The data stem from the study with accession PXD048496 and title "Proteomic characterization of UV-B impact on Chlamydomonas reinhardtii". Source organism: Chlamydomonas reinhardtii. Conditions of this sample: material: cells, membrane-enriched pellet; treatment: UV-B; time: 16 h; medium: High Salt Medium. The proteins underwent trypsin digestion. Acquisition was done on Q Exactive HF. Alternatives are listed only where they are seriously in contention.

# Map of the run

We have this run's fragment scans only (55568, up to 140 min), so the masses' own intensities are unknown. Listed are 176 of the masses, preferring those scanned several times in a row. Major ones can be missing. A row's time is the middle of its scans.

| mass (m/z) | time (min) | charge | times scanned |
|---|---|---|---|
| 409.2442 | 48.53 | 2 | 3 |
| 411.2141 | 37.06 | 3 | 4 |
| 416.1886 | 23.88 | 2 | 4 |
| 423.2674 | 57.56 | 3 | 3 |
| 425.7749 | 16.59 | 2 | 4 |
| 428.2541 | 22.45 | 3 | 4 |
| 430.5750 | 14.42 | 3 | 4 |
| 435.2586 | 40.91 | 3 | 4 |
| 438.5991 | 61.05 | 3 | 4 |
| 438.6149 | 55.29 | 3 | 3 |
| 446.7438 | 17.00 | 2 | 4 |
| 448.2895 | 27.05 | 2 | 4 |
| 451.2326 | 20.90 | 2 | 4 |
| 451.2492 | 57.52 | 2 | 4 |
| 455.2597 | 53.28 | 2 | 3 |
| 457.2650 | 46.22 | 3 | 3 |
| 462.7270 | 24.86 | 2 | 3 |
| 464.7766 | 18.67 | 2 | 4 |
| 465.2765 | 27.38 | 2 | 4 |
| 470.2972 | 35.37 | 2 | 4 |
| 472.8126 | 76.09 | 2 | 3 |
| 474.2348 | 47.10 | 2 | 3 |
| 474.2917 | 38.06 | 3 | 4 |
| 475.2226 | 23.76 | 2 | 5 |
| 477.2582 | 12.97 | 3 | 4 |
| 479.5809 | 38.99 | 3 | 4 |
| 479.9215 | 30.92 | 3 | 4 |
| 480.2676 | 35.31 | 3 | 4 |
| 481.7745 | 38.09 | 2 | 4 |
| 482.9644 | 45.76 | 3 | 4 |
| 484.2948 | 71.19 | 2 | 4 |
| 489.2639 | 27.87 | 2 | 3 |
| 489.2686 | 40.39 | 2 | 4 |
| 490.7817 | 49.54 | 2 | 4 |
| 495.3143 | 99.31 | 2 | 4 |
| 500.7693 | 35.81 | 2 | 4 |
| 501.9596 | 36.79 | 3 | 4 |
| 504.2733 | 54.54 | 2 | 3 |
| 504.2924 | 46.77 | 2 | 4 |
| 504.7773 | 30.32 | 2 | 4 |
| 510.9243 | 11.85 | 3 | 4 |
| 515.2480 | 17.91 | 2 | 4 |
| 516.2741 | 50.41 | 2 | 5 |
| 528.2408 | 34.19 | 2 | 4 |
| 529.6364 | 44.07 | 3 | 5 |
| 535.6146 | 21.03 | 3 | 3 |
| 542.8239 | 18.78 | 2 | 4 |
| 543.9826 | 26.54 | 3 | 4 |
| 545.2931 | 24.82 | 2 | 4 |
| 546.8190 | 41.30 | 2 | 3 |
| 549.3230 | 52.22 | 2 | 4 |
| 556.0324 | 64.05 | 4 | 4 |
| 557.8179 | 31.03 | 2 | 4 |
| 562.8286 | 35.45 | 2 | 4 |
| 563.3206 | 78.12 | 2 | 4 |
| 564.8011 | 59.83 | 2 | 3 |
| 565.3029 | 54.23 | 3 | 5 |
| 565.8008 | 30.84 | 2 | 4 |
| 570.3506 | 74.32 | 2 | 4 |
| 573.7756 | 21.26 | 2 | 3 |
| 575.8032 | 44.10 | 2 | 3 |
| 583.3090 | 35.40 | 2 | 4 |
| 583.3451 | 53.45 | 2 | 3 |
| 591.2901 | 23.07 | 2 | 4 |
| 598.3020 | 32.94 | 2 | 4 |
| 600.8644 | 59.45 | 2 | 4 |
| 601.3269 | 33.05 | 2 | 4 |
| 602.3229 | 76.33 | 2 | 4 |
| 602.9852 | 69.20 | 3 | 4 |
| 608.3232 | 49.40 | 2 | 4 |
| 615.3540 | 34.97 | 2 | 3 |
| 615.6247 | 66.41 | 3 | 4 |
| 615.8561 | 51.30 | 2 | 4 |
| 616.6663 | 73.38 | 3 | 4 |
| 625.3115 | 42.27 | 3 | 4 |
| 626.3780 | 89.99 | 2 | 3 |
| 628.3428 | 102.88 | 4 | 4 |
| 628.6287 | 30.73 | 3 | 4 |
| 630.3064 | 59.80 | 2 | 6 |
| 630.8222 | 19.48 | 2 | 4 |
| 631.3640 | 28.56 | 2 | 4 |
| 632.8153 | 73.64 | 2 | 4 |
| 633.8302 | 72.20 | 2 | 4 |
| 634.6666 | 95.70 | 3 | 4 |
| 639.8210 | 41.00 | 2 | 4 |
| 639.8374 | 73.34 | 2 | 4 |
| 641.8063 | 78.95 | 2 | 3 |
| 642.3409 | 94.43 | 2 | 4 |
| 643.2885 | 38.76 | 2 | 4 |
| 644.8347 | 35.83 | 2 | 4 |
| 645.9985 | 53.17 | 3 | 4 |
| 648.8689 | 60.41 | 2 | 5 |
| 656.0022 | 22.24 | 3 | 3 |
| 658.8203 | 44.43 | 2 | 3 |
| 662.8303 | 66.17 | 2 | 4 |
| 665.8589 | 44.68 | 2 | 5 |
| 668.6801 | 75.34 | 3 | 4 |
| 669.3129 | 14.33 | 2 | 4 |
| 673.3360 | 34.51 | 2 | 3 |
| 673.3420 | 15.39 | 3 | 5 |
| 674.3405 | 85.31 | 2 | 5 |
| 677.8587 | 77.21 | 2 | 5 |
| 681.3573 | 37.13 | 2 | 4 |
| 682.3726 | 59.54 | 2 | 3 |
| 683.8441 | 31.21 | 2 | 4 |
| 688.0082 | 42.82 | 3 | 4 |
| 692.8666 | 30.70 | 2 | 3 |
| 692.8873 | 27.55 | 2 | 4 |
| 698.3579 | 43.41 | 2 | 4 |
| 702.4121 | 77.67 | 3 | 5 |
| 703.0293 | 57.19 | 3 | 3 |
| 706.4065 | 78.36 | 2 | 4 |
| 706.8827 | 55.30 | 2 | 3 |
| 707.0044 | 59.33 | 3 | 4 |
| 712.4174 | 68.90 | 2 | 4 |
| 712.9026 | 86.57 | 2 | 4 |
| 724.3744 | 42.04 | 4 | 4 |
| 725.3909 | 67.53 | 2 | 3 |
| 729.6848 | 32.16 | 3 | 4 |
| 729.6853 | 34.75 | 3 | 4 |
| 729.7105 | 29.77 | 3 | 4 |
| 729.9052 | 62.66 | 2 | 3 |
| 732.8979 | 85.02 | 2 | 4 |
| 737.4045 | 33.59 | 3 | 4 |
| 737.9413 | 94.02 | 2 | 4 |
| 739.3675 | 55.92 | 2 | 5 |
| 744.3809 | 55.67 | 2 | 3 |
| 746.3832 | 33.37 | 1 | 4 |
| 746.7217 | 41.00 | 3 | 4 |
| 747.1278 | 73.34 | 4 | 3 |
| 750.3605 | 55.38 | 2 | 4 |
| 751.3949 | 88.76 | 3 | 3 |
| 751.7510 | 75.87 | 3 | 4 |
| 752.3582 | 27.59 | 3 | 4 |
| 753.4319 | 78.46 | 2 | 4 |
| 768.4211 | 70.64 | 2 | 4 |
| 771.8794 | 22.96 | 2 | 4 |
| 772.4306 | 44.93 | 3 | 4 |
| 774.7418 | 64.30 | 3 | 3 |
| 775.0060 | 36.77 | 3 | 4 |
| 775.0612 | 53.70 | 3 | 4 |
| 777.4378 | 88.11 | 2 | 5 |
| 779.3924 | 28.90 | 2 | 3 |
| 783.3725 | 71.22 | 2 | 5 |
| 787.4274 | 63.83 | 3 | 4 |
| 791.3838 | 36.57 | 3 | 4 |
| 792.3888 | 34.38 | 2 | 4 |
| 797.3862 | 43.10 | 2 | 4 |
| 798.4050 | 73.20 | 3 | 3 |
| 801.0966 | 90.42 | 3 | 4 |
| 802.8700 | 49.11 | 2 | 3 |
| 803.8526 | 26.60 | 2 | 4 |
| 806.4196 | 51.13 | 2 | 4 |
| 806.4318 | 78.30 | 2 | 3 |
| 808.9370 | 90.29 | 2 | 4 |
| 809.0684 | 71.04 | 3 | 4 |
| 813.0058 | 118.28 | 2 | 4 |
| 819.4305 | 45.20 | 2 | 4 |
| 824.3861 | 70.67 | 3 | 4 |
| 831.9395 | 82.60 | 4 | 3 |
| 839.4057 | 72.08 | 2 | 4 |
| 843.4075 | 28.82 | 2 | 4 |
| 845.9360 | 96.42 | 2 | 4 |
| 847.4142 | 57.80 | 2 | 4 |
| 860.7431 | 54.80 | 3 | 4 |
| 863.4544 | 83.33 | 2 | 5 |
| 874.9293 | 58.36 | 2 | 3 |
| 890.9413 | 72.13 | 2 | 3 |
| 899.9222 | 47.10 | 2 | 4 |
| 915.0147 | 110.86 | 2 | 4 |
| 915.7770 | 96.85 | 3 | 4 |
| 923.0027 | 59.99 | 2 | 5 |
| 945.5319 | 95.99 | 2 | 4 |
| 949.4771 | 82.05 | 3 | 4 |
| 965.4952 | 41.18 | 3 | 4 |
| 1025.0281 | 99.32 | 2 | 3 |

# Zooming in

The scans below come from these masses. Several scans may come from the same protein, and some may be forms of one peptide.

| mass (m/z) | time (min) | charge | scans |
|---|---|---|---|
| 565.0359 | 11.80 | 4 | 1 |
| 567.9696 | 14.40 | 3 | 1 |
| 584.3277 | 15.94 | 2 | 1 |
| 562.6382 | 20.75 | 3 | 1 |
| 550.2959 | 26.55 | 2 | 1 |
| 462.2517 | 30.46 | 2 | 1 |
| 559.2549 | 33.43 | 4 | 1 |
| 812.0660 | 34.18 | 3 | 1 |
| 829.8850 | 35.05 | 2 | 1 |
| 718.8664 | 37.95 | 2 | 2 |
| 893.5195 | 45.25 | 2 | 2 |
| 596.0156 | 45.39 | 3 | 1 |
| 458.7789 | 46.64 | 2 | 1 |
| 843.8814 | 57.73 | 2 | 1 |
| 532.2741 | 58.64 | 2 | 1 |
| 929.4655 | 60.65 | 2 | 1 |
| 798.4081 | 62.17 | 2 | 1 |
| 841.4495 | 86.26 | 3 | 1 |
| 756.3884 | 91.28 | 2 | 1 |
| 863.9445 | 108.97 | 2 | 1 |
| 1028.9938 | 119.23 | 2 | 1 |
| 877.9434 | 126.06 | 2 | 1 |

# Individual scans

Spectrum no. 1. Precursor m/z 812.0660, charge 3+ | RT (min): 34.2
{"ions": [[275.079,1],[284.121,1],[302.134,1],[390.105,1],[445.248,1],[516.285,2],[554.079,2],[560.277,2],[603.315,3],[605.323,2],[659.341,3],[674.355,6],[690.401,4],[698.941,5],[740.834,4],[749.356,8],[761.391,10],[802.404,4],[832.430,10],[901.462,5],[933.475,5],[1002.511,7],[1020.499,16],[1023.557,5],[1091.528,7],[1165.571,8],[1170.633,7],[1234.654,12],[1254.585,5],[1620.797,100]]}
Candidate: VSDAPAAATSAASTAAASTASASAAAAGR - 90%
From: Ubiquitin-like modifier-activating enzyme 5 (CHLRE_13g582350v5, A0A2K3D0H6)
Interpreted peaks: 445.248 is y(5), 516.285 is y(6), 603.315 is y(7), 674.355 is y(8), 761.391 is y(9), 832.430 is y(10), 933.475 is y(11), 1020.499 is y(12), 1091.528 is y(13), 302.134 is b(3), 1002.511 is y(12)-H2O, 284.121 is b(3)-H2O, 1254.585 is b(15)-H2O

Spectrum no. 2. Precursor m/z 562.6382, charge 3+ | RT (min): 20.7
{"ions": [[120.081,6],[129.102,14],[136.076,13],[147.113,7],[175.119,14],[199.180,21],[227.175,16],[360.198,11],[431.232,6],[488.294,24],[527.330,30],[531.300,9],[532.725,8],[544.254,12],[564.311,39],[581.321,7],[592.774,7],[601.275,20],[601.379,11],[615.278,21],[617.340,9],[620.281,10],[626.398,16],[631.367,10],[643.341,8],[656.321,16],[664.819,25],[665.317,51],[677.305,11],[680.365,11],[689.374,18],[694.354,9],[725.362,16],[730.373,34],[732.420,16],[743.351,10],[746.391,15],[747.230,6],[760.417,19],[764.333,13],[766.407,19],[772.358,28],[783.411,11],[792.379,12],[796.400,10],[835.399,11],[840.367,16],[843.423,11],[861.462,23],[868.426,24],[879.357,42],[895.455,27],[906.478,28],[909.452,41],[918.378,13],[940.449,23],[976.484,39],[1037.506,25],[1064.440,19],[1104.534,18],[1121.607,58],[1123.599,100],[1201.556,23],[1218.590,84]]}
Candidate: LLIQNQDEMIKQGR - 99%
From: ADP,ATP carrier protein (ABT, P27080)
Interpreted peaks: 175.119 is y(1), 360.198 is y(3), 488.294 is y(4), 601.379 is y(5), 732.420 is y(6), 861.462 is y(7), 431.232 is y(7)++, 976.484 is y(8), 1104.534 is y(9), 1218.590 is y(10), 730.373 is y(12)++, 227.175 is b(2), 1201.556 is y(10)-NH3, 664.819 is y(11)-H2O++, 665.317 is y(11)-NH3++, 199.180 is a(2)

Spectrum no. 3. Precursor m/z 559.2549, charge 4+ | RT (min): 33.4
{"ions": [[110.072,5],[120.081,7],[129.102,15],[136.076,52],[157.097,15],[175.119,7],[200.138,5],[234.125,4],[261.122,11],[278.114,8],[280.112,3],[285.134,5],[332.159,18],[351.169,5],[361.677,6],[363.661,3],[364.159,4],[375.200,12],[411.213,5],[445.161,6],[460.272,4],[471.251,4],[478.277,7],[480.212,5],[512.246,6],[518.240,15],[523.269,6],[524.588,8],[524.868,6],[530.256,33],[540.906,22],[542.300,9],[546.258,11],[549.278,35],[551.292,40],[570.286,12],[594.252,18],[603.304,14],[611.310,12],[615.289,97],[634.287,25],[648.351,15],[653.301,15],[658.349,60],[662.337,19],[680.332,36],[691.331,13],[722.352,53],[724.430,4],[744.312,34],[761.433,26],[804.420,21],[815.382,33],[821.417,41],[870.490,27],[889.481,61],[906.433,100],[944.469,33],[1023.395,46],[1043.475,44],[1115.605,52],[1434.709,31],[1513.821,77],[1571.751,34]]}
Candidate: YNSSFHC(+57.02)FQEIVKNEGM(+15.99)K - 90%
From: ADP,ATP carrier protein (ABT, P27080)
Interpreted peaks: 351.169 is y(3), 480.212 is y(4), 594.252 is y(5), 722.352 is y(6), 361.677 is y(6)++, 821.417 is y(7), 411.213 is y(7)++, 278.114 is b(2), 129.102 is y(1)-H2O, 530.256 is y(5)-CH4SO, 658.349 is y(6)-CH4SO, 523.269 is y(9)-H2O++, 1434.709 is y(12)-CH4SO, 110.072 is imm. H, 120.081 is imm. F, 136.076 is imm. Y

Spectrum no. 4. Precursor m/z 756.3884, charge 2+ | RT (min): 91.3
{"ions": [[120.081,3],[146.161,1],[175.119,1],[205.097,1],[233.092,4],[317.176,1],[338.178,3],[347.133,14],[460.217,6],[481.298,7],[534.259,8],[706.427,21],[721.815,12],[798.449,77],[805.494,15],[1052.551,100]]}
Candidate: (+27.99)-GFNISC(+57.02)VGIVVYR - 85% or something unlisted - 15%
From: ADP,ATP carrier protein (ABT, P27080)
Interpreted peaks: 175.119 is y(1), 338.178 is y(2), 706.427 is y(6), 805.494 is y(7), 1052.551 is y(9), 233.092 is b(2), 347.133 is b(3), 460.217 is b(4), 205.097 is a(2), 120.081 is imm. F

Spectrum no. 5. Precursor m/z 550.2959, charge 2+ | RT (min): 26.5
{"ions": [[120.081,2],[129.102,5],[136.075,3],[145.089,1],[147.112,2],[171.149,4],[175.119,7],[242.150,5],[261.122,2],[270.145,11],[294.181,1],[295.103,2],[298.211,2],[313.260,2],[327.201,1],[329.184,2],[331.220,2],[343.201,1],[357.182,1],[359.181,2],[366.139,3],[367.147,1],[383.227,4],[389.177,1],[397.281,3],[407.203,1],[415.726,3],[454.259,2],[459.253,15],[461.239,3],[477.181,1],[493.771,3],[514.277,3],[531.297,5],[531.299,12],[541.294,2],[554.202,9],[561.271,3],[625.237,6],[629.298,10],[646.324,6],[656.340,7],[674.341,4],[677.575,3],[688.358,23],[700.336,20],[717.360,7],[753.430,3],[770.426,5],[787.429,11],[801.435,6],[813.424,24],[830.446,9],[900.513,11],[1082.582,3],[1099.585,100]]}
Candidate: (+42.01)-AGVLADAERR - 99%
From: TOG domain-containing protein (CHLRE_01g015600v5, A0A2K3E5R0)
Interpreted peaks: 175.119 is y(1), 331.220 is y(2), 531.299 is y(4), 646.324 is y(5), 717.360 is y(6), 359.181 is y(6)++, 830.446 is y(7), 415.726 is y(7)++, 493.771 is y(9)++, 270.145 is b(3), 383.227 is b(4), 454.259 is b(5), 514.277 is y(4)-NH3, 629.298 is y(5)-NH3, 700.336 is y(6)-NH3, 813.424 is y(7)-NH3, 242.150 is a(3), 541.294 is precursor-H2O++, 1099.585 is precursor

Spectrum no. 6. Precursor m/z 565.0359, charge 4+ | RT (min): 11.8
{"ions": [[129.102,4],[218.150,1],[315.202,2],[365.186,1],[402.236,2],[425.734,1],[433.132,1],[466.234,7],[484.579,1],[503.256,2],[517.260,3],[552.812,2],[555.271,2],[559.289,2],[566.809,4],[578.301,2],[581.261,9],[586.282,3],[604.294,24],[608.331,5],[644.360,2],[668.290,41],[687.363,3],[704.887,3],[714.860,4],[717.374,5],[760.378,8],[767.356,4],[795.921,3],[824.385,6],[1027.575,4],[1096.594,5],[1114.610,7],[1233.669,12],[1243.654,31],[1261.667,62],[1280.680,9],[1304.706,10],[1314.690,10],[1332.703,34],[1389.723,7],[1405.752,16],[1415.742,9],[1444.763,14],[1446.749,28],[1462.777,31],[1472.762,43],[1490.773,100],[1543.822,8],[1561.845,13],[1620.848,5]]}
Candidate: EAARPAPRPVSEATGVSDTM(+15.99)AK - 90%
From: Uncharacterized protein (CHLRE_08g371650v5, A0A2K3DHB0)
Interpreted peaks: 218.150 is y(2), 365.186 is y(3), 466.234 is y(4), 581.261 is y(5), 668.290 is y(6), 767.356 is y(7), 824.385 is y(8), 1261.667 is b(12), 1332.703 is b(13), 717.374 is b(14)++, 1490.773 is b(15), 129.102 is y(1)-H2O, 402.236 is y(4)-CH4SO, 517.260 is y(5)-CH4SO, 604.294 is y(6)-CH4SO, 578.301 is b(6)-H2O, 1027.575 is b(10)-H2O, 1114.610 is b(11)-H2O, 1243.654 is b(12)-H2O, 1314.690 is b(13)-H2O, 1415.742 is b(14)-H2O, 1472.762 is b(15)-H2O, 1233.669 is a(12), 1304.706 is a(13), 1462.777 is a(15)

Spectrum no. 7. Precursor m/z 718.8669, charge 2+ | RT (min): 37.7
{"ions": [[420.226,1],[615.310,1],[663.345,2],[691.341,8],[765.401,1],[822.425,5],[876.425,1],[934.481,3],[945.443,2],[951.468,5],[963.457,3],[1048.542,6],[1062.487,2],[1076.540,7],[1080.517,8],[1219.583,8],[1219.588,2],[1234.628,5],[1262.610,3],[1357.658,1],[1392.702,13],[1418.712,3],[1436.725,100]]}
Candidate: TVREEGFGSLWR - 99%
From: ADP,ATP carrier protein (ABT, P27080)
Interpreted peaks: 765.401 is y(6), 822.425 is y(7), 951.468 is y(8), 1080.517 is y(9), 615.310 is b(5), 876.425 is b(8), 963.457 is b(9), 1076.540 is b(10), 1262.610 is b(11), 1062.487 is y(9)-H2O, 1219.583 is y(10)-NH3, 945.443 is b(9)-H2O, 1048.542 is a(10), 1234.628 is a(11), 1436.725 is precursor

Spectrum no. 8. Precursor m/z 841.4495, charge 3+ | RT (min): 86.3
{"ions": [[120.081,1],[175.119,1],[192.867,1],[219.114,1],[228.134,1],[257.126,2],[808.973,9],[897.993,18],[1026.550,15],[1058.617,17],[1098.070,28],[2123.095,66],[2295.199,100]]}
Candidate: VQTAAQEALNEIGSVIRNPEVQR - 60% or something unlisted - 40%
From: TOG domain-containing protein (CHLRE_01g015600v5, A0A2K3E5R0), if the peptide is right
Interpreted peaks: 175.119 is y(1), 897.993 is y(16)++, 1026.550 is y(18)++, 2295.199 is y(21), 228.134 is b(2)

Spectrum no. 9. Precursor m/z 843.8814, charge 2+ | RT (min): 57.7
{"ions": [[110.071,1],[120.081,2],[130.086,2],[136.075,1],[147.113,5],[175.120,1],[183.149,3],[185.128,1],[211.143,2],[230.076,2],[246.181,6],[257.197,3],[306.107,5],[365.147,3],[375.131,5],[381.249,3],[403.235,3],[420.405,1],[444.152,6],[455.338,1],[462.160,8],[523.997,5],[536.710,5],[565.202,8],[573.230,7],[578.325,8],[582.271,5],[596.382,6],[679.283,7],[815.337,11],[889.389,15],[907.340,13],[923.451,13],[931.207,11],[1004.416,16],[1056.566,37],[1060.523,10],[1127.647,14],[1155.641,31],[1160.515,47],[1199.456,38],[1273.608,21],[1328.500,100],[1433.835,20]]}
Candidate: (+27.99)-YNSSFHC(+57.02)FQEIVK - 90%
From: ADP,ATP carrier protein (ABT, P27080)
Interpreted peaks: 147.113 is y(1), 246.181 is y(2), 1060.523 is y(8), 306.107 is b(2), 1199.456 is b(9), 1328.500 is b(10), 130.086 is y(1)-NH3, 375.131 is b(3)-H2O, 462.160 is b(4)-H2O, 365.147 is a(3), 110.071 is imm. H, 120.081 is imm. F, 136.075 is imm. Y

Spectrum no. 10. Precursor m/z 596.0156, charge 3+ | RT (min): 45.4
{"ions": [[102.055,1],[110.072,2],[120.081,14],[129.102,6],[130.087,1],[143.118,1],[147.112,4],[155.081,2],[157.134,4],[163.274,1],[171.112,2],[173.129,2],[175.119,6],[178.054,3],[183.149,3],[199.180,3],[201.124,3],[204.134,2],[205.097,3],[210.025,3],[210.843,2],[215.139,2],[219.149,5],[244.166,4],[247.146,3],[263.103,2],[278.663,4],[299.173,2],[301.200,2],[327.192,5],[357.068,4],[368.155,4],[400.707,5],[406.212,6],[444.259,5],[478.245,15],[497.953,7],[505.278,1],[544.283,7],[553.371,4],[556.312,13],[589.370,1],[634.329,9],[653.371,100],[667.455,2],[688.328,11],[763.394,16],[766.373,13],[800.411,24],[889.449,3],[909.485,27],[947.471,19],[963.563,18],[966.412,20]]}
Candidate: AILAAGPLAVQQPPAAAAR - 60% or something unlisted - 40%
From: TOG domain-containing protein (CHLRE_01g015600v5, A0A2K3E5R0), if the peptide is right
Interpreted peaks: 175.119 is y(1), 556.312 is y(6), 278.663 is y(6)++, 653.371 is y(7), 327.192 is y(7)++, 909.485 is y(9), 157.134 is a(2), 299.173 is int(AVQ)

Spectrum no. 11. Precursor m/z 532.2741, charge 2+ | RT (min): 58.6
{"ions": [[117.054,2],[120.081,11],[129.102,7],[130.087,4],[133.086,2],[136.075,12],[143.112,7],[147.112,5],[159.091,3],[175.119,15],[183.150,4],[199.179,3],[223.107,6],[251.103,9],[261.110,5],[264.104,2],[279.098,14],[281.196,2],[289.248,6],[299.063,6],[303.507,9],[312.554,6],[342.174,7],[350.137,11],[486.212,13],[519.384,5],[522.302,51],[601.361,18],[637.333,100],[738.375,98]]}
Candidate: (-17.03)-QTLTDSFLR - 95%
From: TOG domain-containing protein (CHLRE_01g015600v5, A0A2K3E5R0)
Interpreted peaks: 175.119 is y(1), 522.302 is y(4), 637.333 is y(5), 738.375 is y(6), 350.137 is int(DSF), 120.081 is imm. F

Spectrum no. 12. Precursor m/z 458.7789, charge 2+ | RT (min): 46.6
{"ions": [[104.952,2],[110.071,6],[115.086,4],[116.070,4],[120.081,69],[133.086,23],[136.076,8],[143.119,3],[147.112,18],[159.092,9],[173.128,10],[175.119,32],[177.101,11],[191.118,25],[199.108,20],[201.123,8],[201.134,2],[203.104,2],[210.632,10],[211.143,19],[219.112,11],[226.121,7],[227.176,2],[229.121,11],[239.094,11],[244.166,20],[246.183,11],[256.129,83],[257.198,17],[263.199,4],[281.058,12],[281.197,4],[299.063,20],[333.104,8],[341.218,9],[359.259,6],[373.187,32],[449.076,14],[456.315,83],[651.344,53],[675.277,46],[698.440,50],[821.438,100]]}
Candidate: FALEPLVK - 98%
From: DNA-directed RNA polymerase subunit (CHLRE_01g018000v5, A8HPP5)
Interpreted peaks: 147.112 is y(1), 246.183 is y(2), 359.259 is y(3), 456.315 is y(4), 698.440 is y(6), 219.112 is b(2), 191.118 is a(2), 120.081 is imm. F

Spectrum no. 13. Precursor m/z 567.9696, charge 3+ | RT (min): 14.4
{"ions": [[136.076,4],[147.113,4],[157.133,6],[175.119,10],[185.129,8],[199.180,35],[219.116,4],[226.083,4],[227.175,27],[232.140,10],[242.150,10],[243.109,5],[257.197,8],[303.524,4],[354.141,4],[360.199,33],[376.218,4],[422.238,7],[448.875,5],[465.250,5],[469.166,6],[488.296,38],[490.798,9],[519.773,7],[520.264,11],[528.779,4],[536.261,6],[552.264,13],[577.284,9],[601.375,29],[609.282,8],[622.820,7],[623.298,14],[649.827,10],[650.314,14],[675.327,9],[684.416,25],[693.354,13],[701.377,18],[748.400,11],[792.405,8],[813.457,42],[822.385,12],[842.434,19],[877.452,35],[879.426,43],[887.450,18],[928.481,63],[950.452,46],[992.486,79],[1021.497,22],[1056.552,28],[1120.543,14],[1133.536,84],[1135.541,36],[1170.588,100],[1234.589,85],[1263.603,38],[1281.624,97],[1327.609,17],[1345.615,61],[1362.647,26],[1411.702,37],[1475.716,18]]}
Compared with scan 2, this peptide measures about 15.99 Da heavier. The peaks in common include scan 2's b(2), y(1), y(3), y(4) and y(5). Shifted by that mass: scan 2's y(6) to 748.400, y(7) to 877.452, y(8) to 992.486, y(9) to 1120.543, y(10) to 1234.589.
Candidate: LLIQNQDEM(+15.99)IKQGR - 99%
From: ADP,ATP carrier protein (ABT, P27080)
Interpreted peaks: 175.119 is y(1), 232.140 is y(2), 360.199 is y(3), 488.296 is y(4), 601.375 is y(5), 748.400 is y(6), 877.452 is y(7), 992.486 is y(8), 1120.543 is y(9), 1234.589 is y(10), 1362.647 is y(11), 1475.716 is y(12), 227.175 is b(2), 684.416 is y(6)-CH4SO, 813.457 is y(7)-CH4SO, 928.481 is y(8)-CH4SO, 552.264 is y(9)-NH3++, 1170.588 is y(10)-CH4SO, 609.282 is y(10)-NH3++, 1345.615 is y(11)-NH3, 199.180 is a(2)

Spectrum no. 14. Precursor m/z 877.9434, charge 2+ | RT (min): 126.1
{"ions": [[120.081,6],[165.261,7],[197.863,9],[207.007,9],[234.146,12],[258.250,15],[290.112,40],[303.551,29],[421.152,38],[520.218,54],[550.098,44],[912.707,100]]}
Candidate: (+27.99)-NFMVDFLAGGLSAAVSK - 40% or something unlisted - 60%
From: ADP,ATP carrier protein (ABT, P27080), if the peptide is right
Interpreted peaks: 234.146 is y(2), 290.112 is b(2), 421.152 is b(3), 520.218 is b(4), 120.081 is imm. F

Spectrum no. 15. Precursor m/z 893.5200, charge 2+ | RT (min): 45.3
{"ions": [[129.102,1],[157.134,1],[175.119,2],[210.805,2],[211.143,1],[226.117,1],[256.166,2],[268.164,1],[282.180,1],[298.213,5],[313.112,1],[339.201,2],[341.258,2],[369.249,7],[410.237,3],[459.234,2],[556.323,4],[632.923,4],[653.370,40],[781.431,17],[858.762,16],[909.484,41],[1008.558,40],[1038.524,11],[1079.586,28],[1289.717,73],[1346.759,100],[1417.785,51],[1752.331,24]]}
Candidate: AILAAGPLAVQQPPAAAAR - 99%
From: TOG domain-containing protein (CHLRE_01g015600v5, A0A2K3E5R0)
Interpreted peaks: 175.119 is y(1), 556.323 is y(6), 653.370 is y(7), 781.431 is y(8), 909.484 is y(9), 1008.558 is y(10), 1079.586 is y(11), 1289.717 is y(13), 1346.759 is y(14), 1417.785 is y(15), 298.213 is b(3), 369.249 is b(4), 157.134 is a(2), 211.143 is int(PL), 226.117 is int(QP), 256.166 is int(LAA), 268.164 is int(GPL), 282.180 is int(PLA), 339.201 is int(AGPL)

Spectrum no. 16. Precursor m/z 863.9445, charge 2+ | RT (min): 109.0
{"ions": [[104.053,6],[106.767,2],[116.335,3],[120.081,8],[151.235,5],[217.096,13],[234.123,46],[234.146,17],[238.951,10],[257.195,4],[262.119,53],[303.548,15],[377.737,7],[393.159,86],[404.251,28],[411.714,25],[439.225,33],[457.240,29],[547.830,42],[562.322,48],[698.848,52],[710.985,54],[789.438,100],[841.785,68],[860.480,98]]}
Candidate: NFMVDFLAGGLSAAVSK - 90%
From: ADP,ATP carrier protein (ABT, P27080)
Interpreted peaks: 234.146 is y(2), 404.251 is y(4), 562.322 is y(6), 789.438 is y(9), 860.480 is y(10), 262.119 is b(2), 393.159 is b(3), 234.123 is a(2), 104.053 is imm. M, 120.081 is imm. F

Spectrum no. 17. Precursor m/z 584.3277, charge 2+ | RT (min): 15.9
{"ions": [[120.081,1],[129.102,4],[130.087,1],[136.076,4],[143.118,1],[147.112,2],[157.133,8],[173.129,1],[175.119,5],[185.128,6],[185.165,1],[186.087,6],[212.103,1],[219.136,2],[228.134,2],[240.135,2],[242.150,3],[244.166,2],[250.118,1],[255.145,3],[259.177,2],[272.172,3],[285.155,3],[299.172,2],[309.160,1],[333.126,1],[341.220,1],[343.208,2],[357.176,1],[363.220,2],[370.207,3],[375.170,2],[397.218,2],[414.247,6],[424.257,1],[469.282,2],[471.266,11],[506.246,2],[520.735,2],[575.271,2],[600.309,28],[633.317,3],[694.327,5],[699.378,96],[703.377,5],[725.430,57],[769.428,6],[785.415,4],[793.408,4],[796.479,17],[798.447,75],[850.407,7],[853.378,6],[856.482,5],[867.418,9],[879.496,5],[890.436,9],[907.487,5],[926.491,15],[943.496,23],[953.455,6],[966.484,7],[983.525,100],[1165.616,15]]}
Candidate: ALGQVVEQAPR - 99%
From: TOG domain-containing protein (CHLRE_01g015600v5, A0A2K3E5R0)
Interpreted peaks: 175.119 is y(1), 272.172 is y(2), 343.208 is y(3), 471.266 is y(4), 600.309 is y(5), 699.378 is y(6), 798.447 is y(7), 983.525 is y(9), 185.128 is b(2), 242.150 is b(3), 370.207 is b(4), 469.282 is b(5), 255.145 is y(2)-NH3, 157.133 is a(2), 186.087 is int(GQ), 228.134 is int(QV), 285.155 is int(GQV), 299.172 is int(LGQ), 357.176 is int(VEQ)

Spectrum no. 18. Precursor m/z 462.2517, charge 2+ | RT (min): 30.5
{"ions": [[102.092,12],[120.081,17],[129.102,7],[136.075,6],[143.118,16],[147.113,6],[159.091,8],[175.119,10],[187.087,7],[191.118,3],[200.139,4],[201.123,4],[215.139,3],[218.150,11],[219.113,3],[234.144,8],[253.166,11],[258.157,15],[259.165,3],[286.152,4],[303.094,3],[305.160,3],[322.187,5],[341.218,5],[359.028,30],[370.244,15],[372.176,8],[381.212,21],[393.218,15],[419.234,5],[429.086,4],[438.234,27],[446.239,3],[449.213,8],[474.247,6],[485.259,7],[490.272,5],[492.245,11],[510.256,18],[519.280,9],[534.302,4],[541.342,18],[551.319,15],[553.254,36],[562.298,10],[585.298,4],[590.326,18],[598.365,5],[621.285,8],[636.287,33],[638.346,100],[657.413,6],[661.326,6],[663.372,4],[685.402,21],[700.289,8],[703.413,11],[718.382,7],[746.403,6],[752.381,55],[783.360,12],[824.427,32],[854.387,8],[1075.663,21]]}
Candidate: VWSLGYAK - 99%
From: Coatomer subunit beta' (CHLRE_02g118500v5, A8JGS8)
Interpreted peaks: 147.113 is y(1), 218.150 is y(2), 381.212 is y(3), 438.234 is y(4), 551.319 is y(5), 638.346 is y(6), 824.427 is y(7), 286.152 is b(2), 129.102 is y(1)-H2O, 200.139 is y(2)-H2O, 201.123 is y(2)-NH3, 258.157 is a(2), 136.075 is imm. Y, 159.091 is imm. W
Probably mixed in: KGIAPAFM(+15.99)C(+57.02)AFR, 3+, precursor 462.23. Ions: 175.119 is y(1), 322.187 is y(2), 370.244 is b(4), 553.254 is y(4), 685.402 is b(7), 700.289 is y(5)

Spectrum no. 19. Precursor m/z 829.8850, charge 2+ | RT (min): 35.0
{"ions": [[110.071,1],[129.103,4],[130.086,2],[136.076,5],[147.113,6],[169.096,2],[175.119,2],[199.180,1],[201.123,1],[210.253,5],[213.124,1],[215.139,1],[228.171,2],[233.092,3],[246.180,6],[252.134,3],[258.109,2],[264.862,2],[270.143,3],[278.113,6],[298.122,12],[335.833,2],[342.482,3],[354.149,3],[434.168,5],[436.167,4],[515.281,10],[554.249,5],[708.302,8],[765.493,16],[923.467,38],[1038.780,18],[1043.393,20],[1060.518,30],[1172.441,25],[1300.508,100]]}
Against scan 9, this peptide measures about 27.99 Da lighter. Shared peaks include scan 9's y(1), y(2) and y(8). Shifted by that mass: that scan's b(2) to 278.113, b(10) to 1300.508.
Candidate: YNSSFHC(+57.02)FQEIVK - 99%
From: ADP,ATP carrier protein (ABT, P27080)
Interpreted peaks: 147.113 is y(1), 246.180 is y(2), 923.467 is y(7), 1060.518 is y(8), 278.113 is b(2), 1043.393 is b(8), 1300.508 is b(10), 129.103 is y(1)-H2O, 130.086 is y(1)-NH3, 228.171 is y(2)-H2O, 434.168 is b(4)-H2O, 258.109 is int(QE), 436.167 is int(C(+57.02)FQ), 110.071 is imm. H, 136.076 is imm. Y

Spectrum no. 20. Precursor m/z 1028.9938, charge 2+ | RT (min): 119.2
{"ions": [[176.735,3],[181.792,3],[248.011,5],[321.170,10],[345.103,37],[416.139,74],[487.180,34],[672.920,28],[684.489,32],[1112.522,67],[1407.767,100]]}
Candidate: (+27.99)-GSGDAAYPGGPFFNLFNLGK - 40% or something unlisted - 60%
From: Chlorophyll a-b binding protein, chloroplastic (LHCA3, A0ABF7PHF8), if the peptide is right
Interpreted peaks: 1407.767 is y(13), 345.103 is b(4), 416.139 is b(5), 487.180 is b(6)

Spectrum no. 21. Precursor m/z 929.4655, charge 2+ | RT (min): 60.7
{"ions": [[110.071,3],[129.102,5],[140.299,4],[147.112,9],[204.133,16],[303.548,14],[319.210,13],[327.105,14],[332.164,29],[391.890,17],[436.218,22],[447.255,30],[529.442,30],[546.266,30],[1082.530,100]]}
Candidate: LAM(+15.99)LAM(+15.99)LGYGAQAVMTGK - 90%
From: Chlorophyll a-b binding protein, chloroplastic (LHCA3, A0ABF7PHF8)
Interpreted peaks: 147.112 is y(1), 204.133 is y(2), 436.218 is y(4), 1082.530 is y(11), 332.164 is b(3), 129.102 is y(1)-H2O

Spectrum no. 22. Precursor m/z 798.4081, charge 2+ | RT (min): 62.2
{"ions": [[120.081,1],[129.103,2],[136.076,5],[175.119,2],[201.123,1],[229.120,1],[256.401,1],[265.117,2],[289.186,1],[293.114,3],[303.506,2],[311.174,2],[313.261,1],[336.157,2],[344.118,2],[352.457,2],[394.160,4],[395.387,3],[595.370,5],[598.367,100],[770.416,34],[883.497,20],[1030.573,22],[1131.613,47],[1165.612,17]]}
Candidate: TAYETFLGDPVNLR - 99%
From: Peptidase M3A/M3B catalytic domain-containing protein (CHLRE_01g023350v5, A0A2K3E673)
Interpreted peaks: 175.119 is y(1), 598.367 is y(5), 770.416 is y(7), 883.497 is y(8), 1030.573 is y(9), 1131.613 is y(10), 336.157 is b(3), 265.117 is int(YE-CO), 293.114 is int(YE), 311.174 is int(PVN), 394.160 is int(YET), 120.081 is imm. F, 136.076 is imm. Y

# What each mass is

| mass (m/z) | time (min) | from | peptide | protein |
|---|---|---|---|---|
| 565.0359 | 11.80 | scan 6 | EAARPAPRPVSEATGVSDTM(+15.99)AK | Uncharacterized protein (A0A2K3DHB0) |
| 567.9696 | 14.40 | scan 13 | LLIQNQDEM(+15.99)IKQGR | ABT |
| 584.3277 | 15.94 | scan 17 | ALGQVVEQAPR | TOG domain-containing protein (A0A2K3E5R0) |
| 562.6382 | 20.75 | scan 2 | LLIQNQDEMIKQGR | ABT |
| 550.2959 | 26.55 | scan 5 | (+42.01)-AGVLADAERR | TOG domain-containing protein (A0A2K3E5R0) |
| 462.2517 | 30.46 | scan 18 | VWSLGYAK | Coatomer subunit beta' (A8JGS8) |
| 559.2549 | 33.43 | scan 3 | YNSSFHC(+57.02)FQEIVKNEGM(+15.99)K | ABT |
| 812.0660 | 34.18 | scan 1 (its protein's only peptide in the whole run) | VSDAPAAATSAASTAAASTASASAAAAGR | Ubiquitin-like modifier-activating enzyme 5 (A0A2K3D0H6) (rests on one peptide) |
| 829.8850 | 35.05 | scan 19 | YNSSFHC(+57.02)FQEIVK | ABT |
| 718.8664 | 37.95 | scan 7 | TVREEGFGSLWR | ABT |
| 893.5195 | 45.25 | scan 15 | AILAAGPLAVQQPPAAAAR | TOG domain-containing protein (A0A2K3E5R0) |
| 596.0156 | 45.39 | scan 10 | AILAAGPLAVQQPPAAAAR (uncertain) | TOG domain-containing protein (A0A2K3E5R0), if the peptide is right |
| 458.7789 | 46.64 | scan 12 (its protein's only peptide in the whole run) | FALEPLVK | DNA-directed RNA polymerase subunit (A8HPP5) (rests on one peptide) |
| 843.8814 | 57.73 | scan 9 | (+27.99)-YNSSFHC(+57.02)FQEIVK | ABT |
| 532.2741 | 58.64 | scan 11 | (-17.03)-QTLTDSFLR | TOG domain-containing protein (A0A2K3E5R0) |
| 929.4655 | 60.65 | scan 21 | LAM(+15.99)LAM(+15.99)LGYGAQAVMTGK | LHCA3 |
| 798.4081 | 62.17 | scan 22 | TAYETFLGDPVNLR | Peptidase M3A/M3B catalytic domain-containing protein (A0A2K3E673) |
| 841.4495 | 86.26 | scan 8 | VQTAAQEALNEIGSVIRNPEVQR (uncertain) | TOG domain-containing protein (A0A2K3E5R0), if the peptide is right |
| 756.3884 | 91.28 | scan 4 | (+27.99)-GFNISC(+57.02)VGIVVYR | ABT |
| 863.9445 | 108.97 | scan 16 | NFMVDFLAGGLSAAVSK | ABT |
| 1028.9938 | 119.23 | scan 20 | (+27.99)-GSGDAAYPGGPFFNLFNLGK (only a guess) | LHCA3, if the peptide is right |
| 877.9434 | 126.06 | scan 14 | (+27.99)-NFMVDFLAGGLSAAVSK (only a guess) | ABT, if the peptide is right |

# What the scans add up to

- Scans 2, 3, 4, 7, 9, 13, 16 and 19: 6 peptides of ADP,ATP carrier protein (ABT, P27080). These scans cover residues 7-23, 34-47, 62-73, 178-190 and 251-268 of its 308 residues. Scan 14 may belong here too.
- Scans 5, 11, 15 and 17: 4 peptides of TOG domain-containing protein (CHLRE_01g015600v5, A0A2K3E5R0). These scans cover residues 2-11, 912-922, 2494-2512 and 2685-2693 of its 2709 residues. Scans 8 and 10 may belong here too.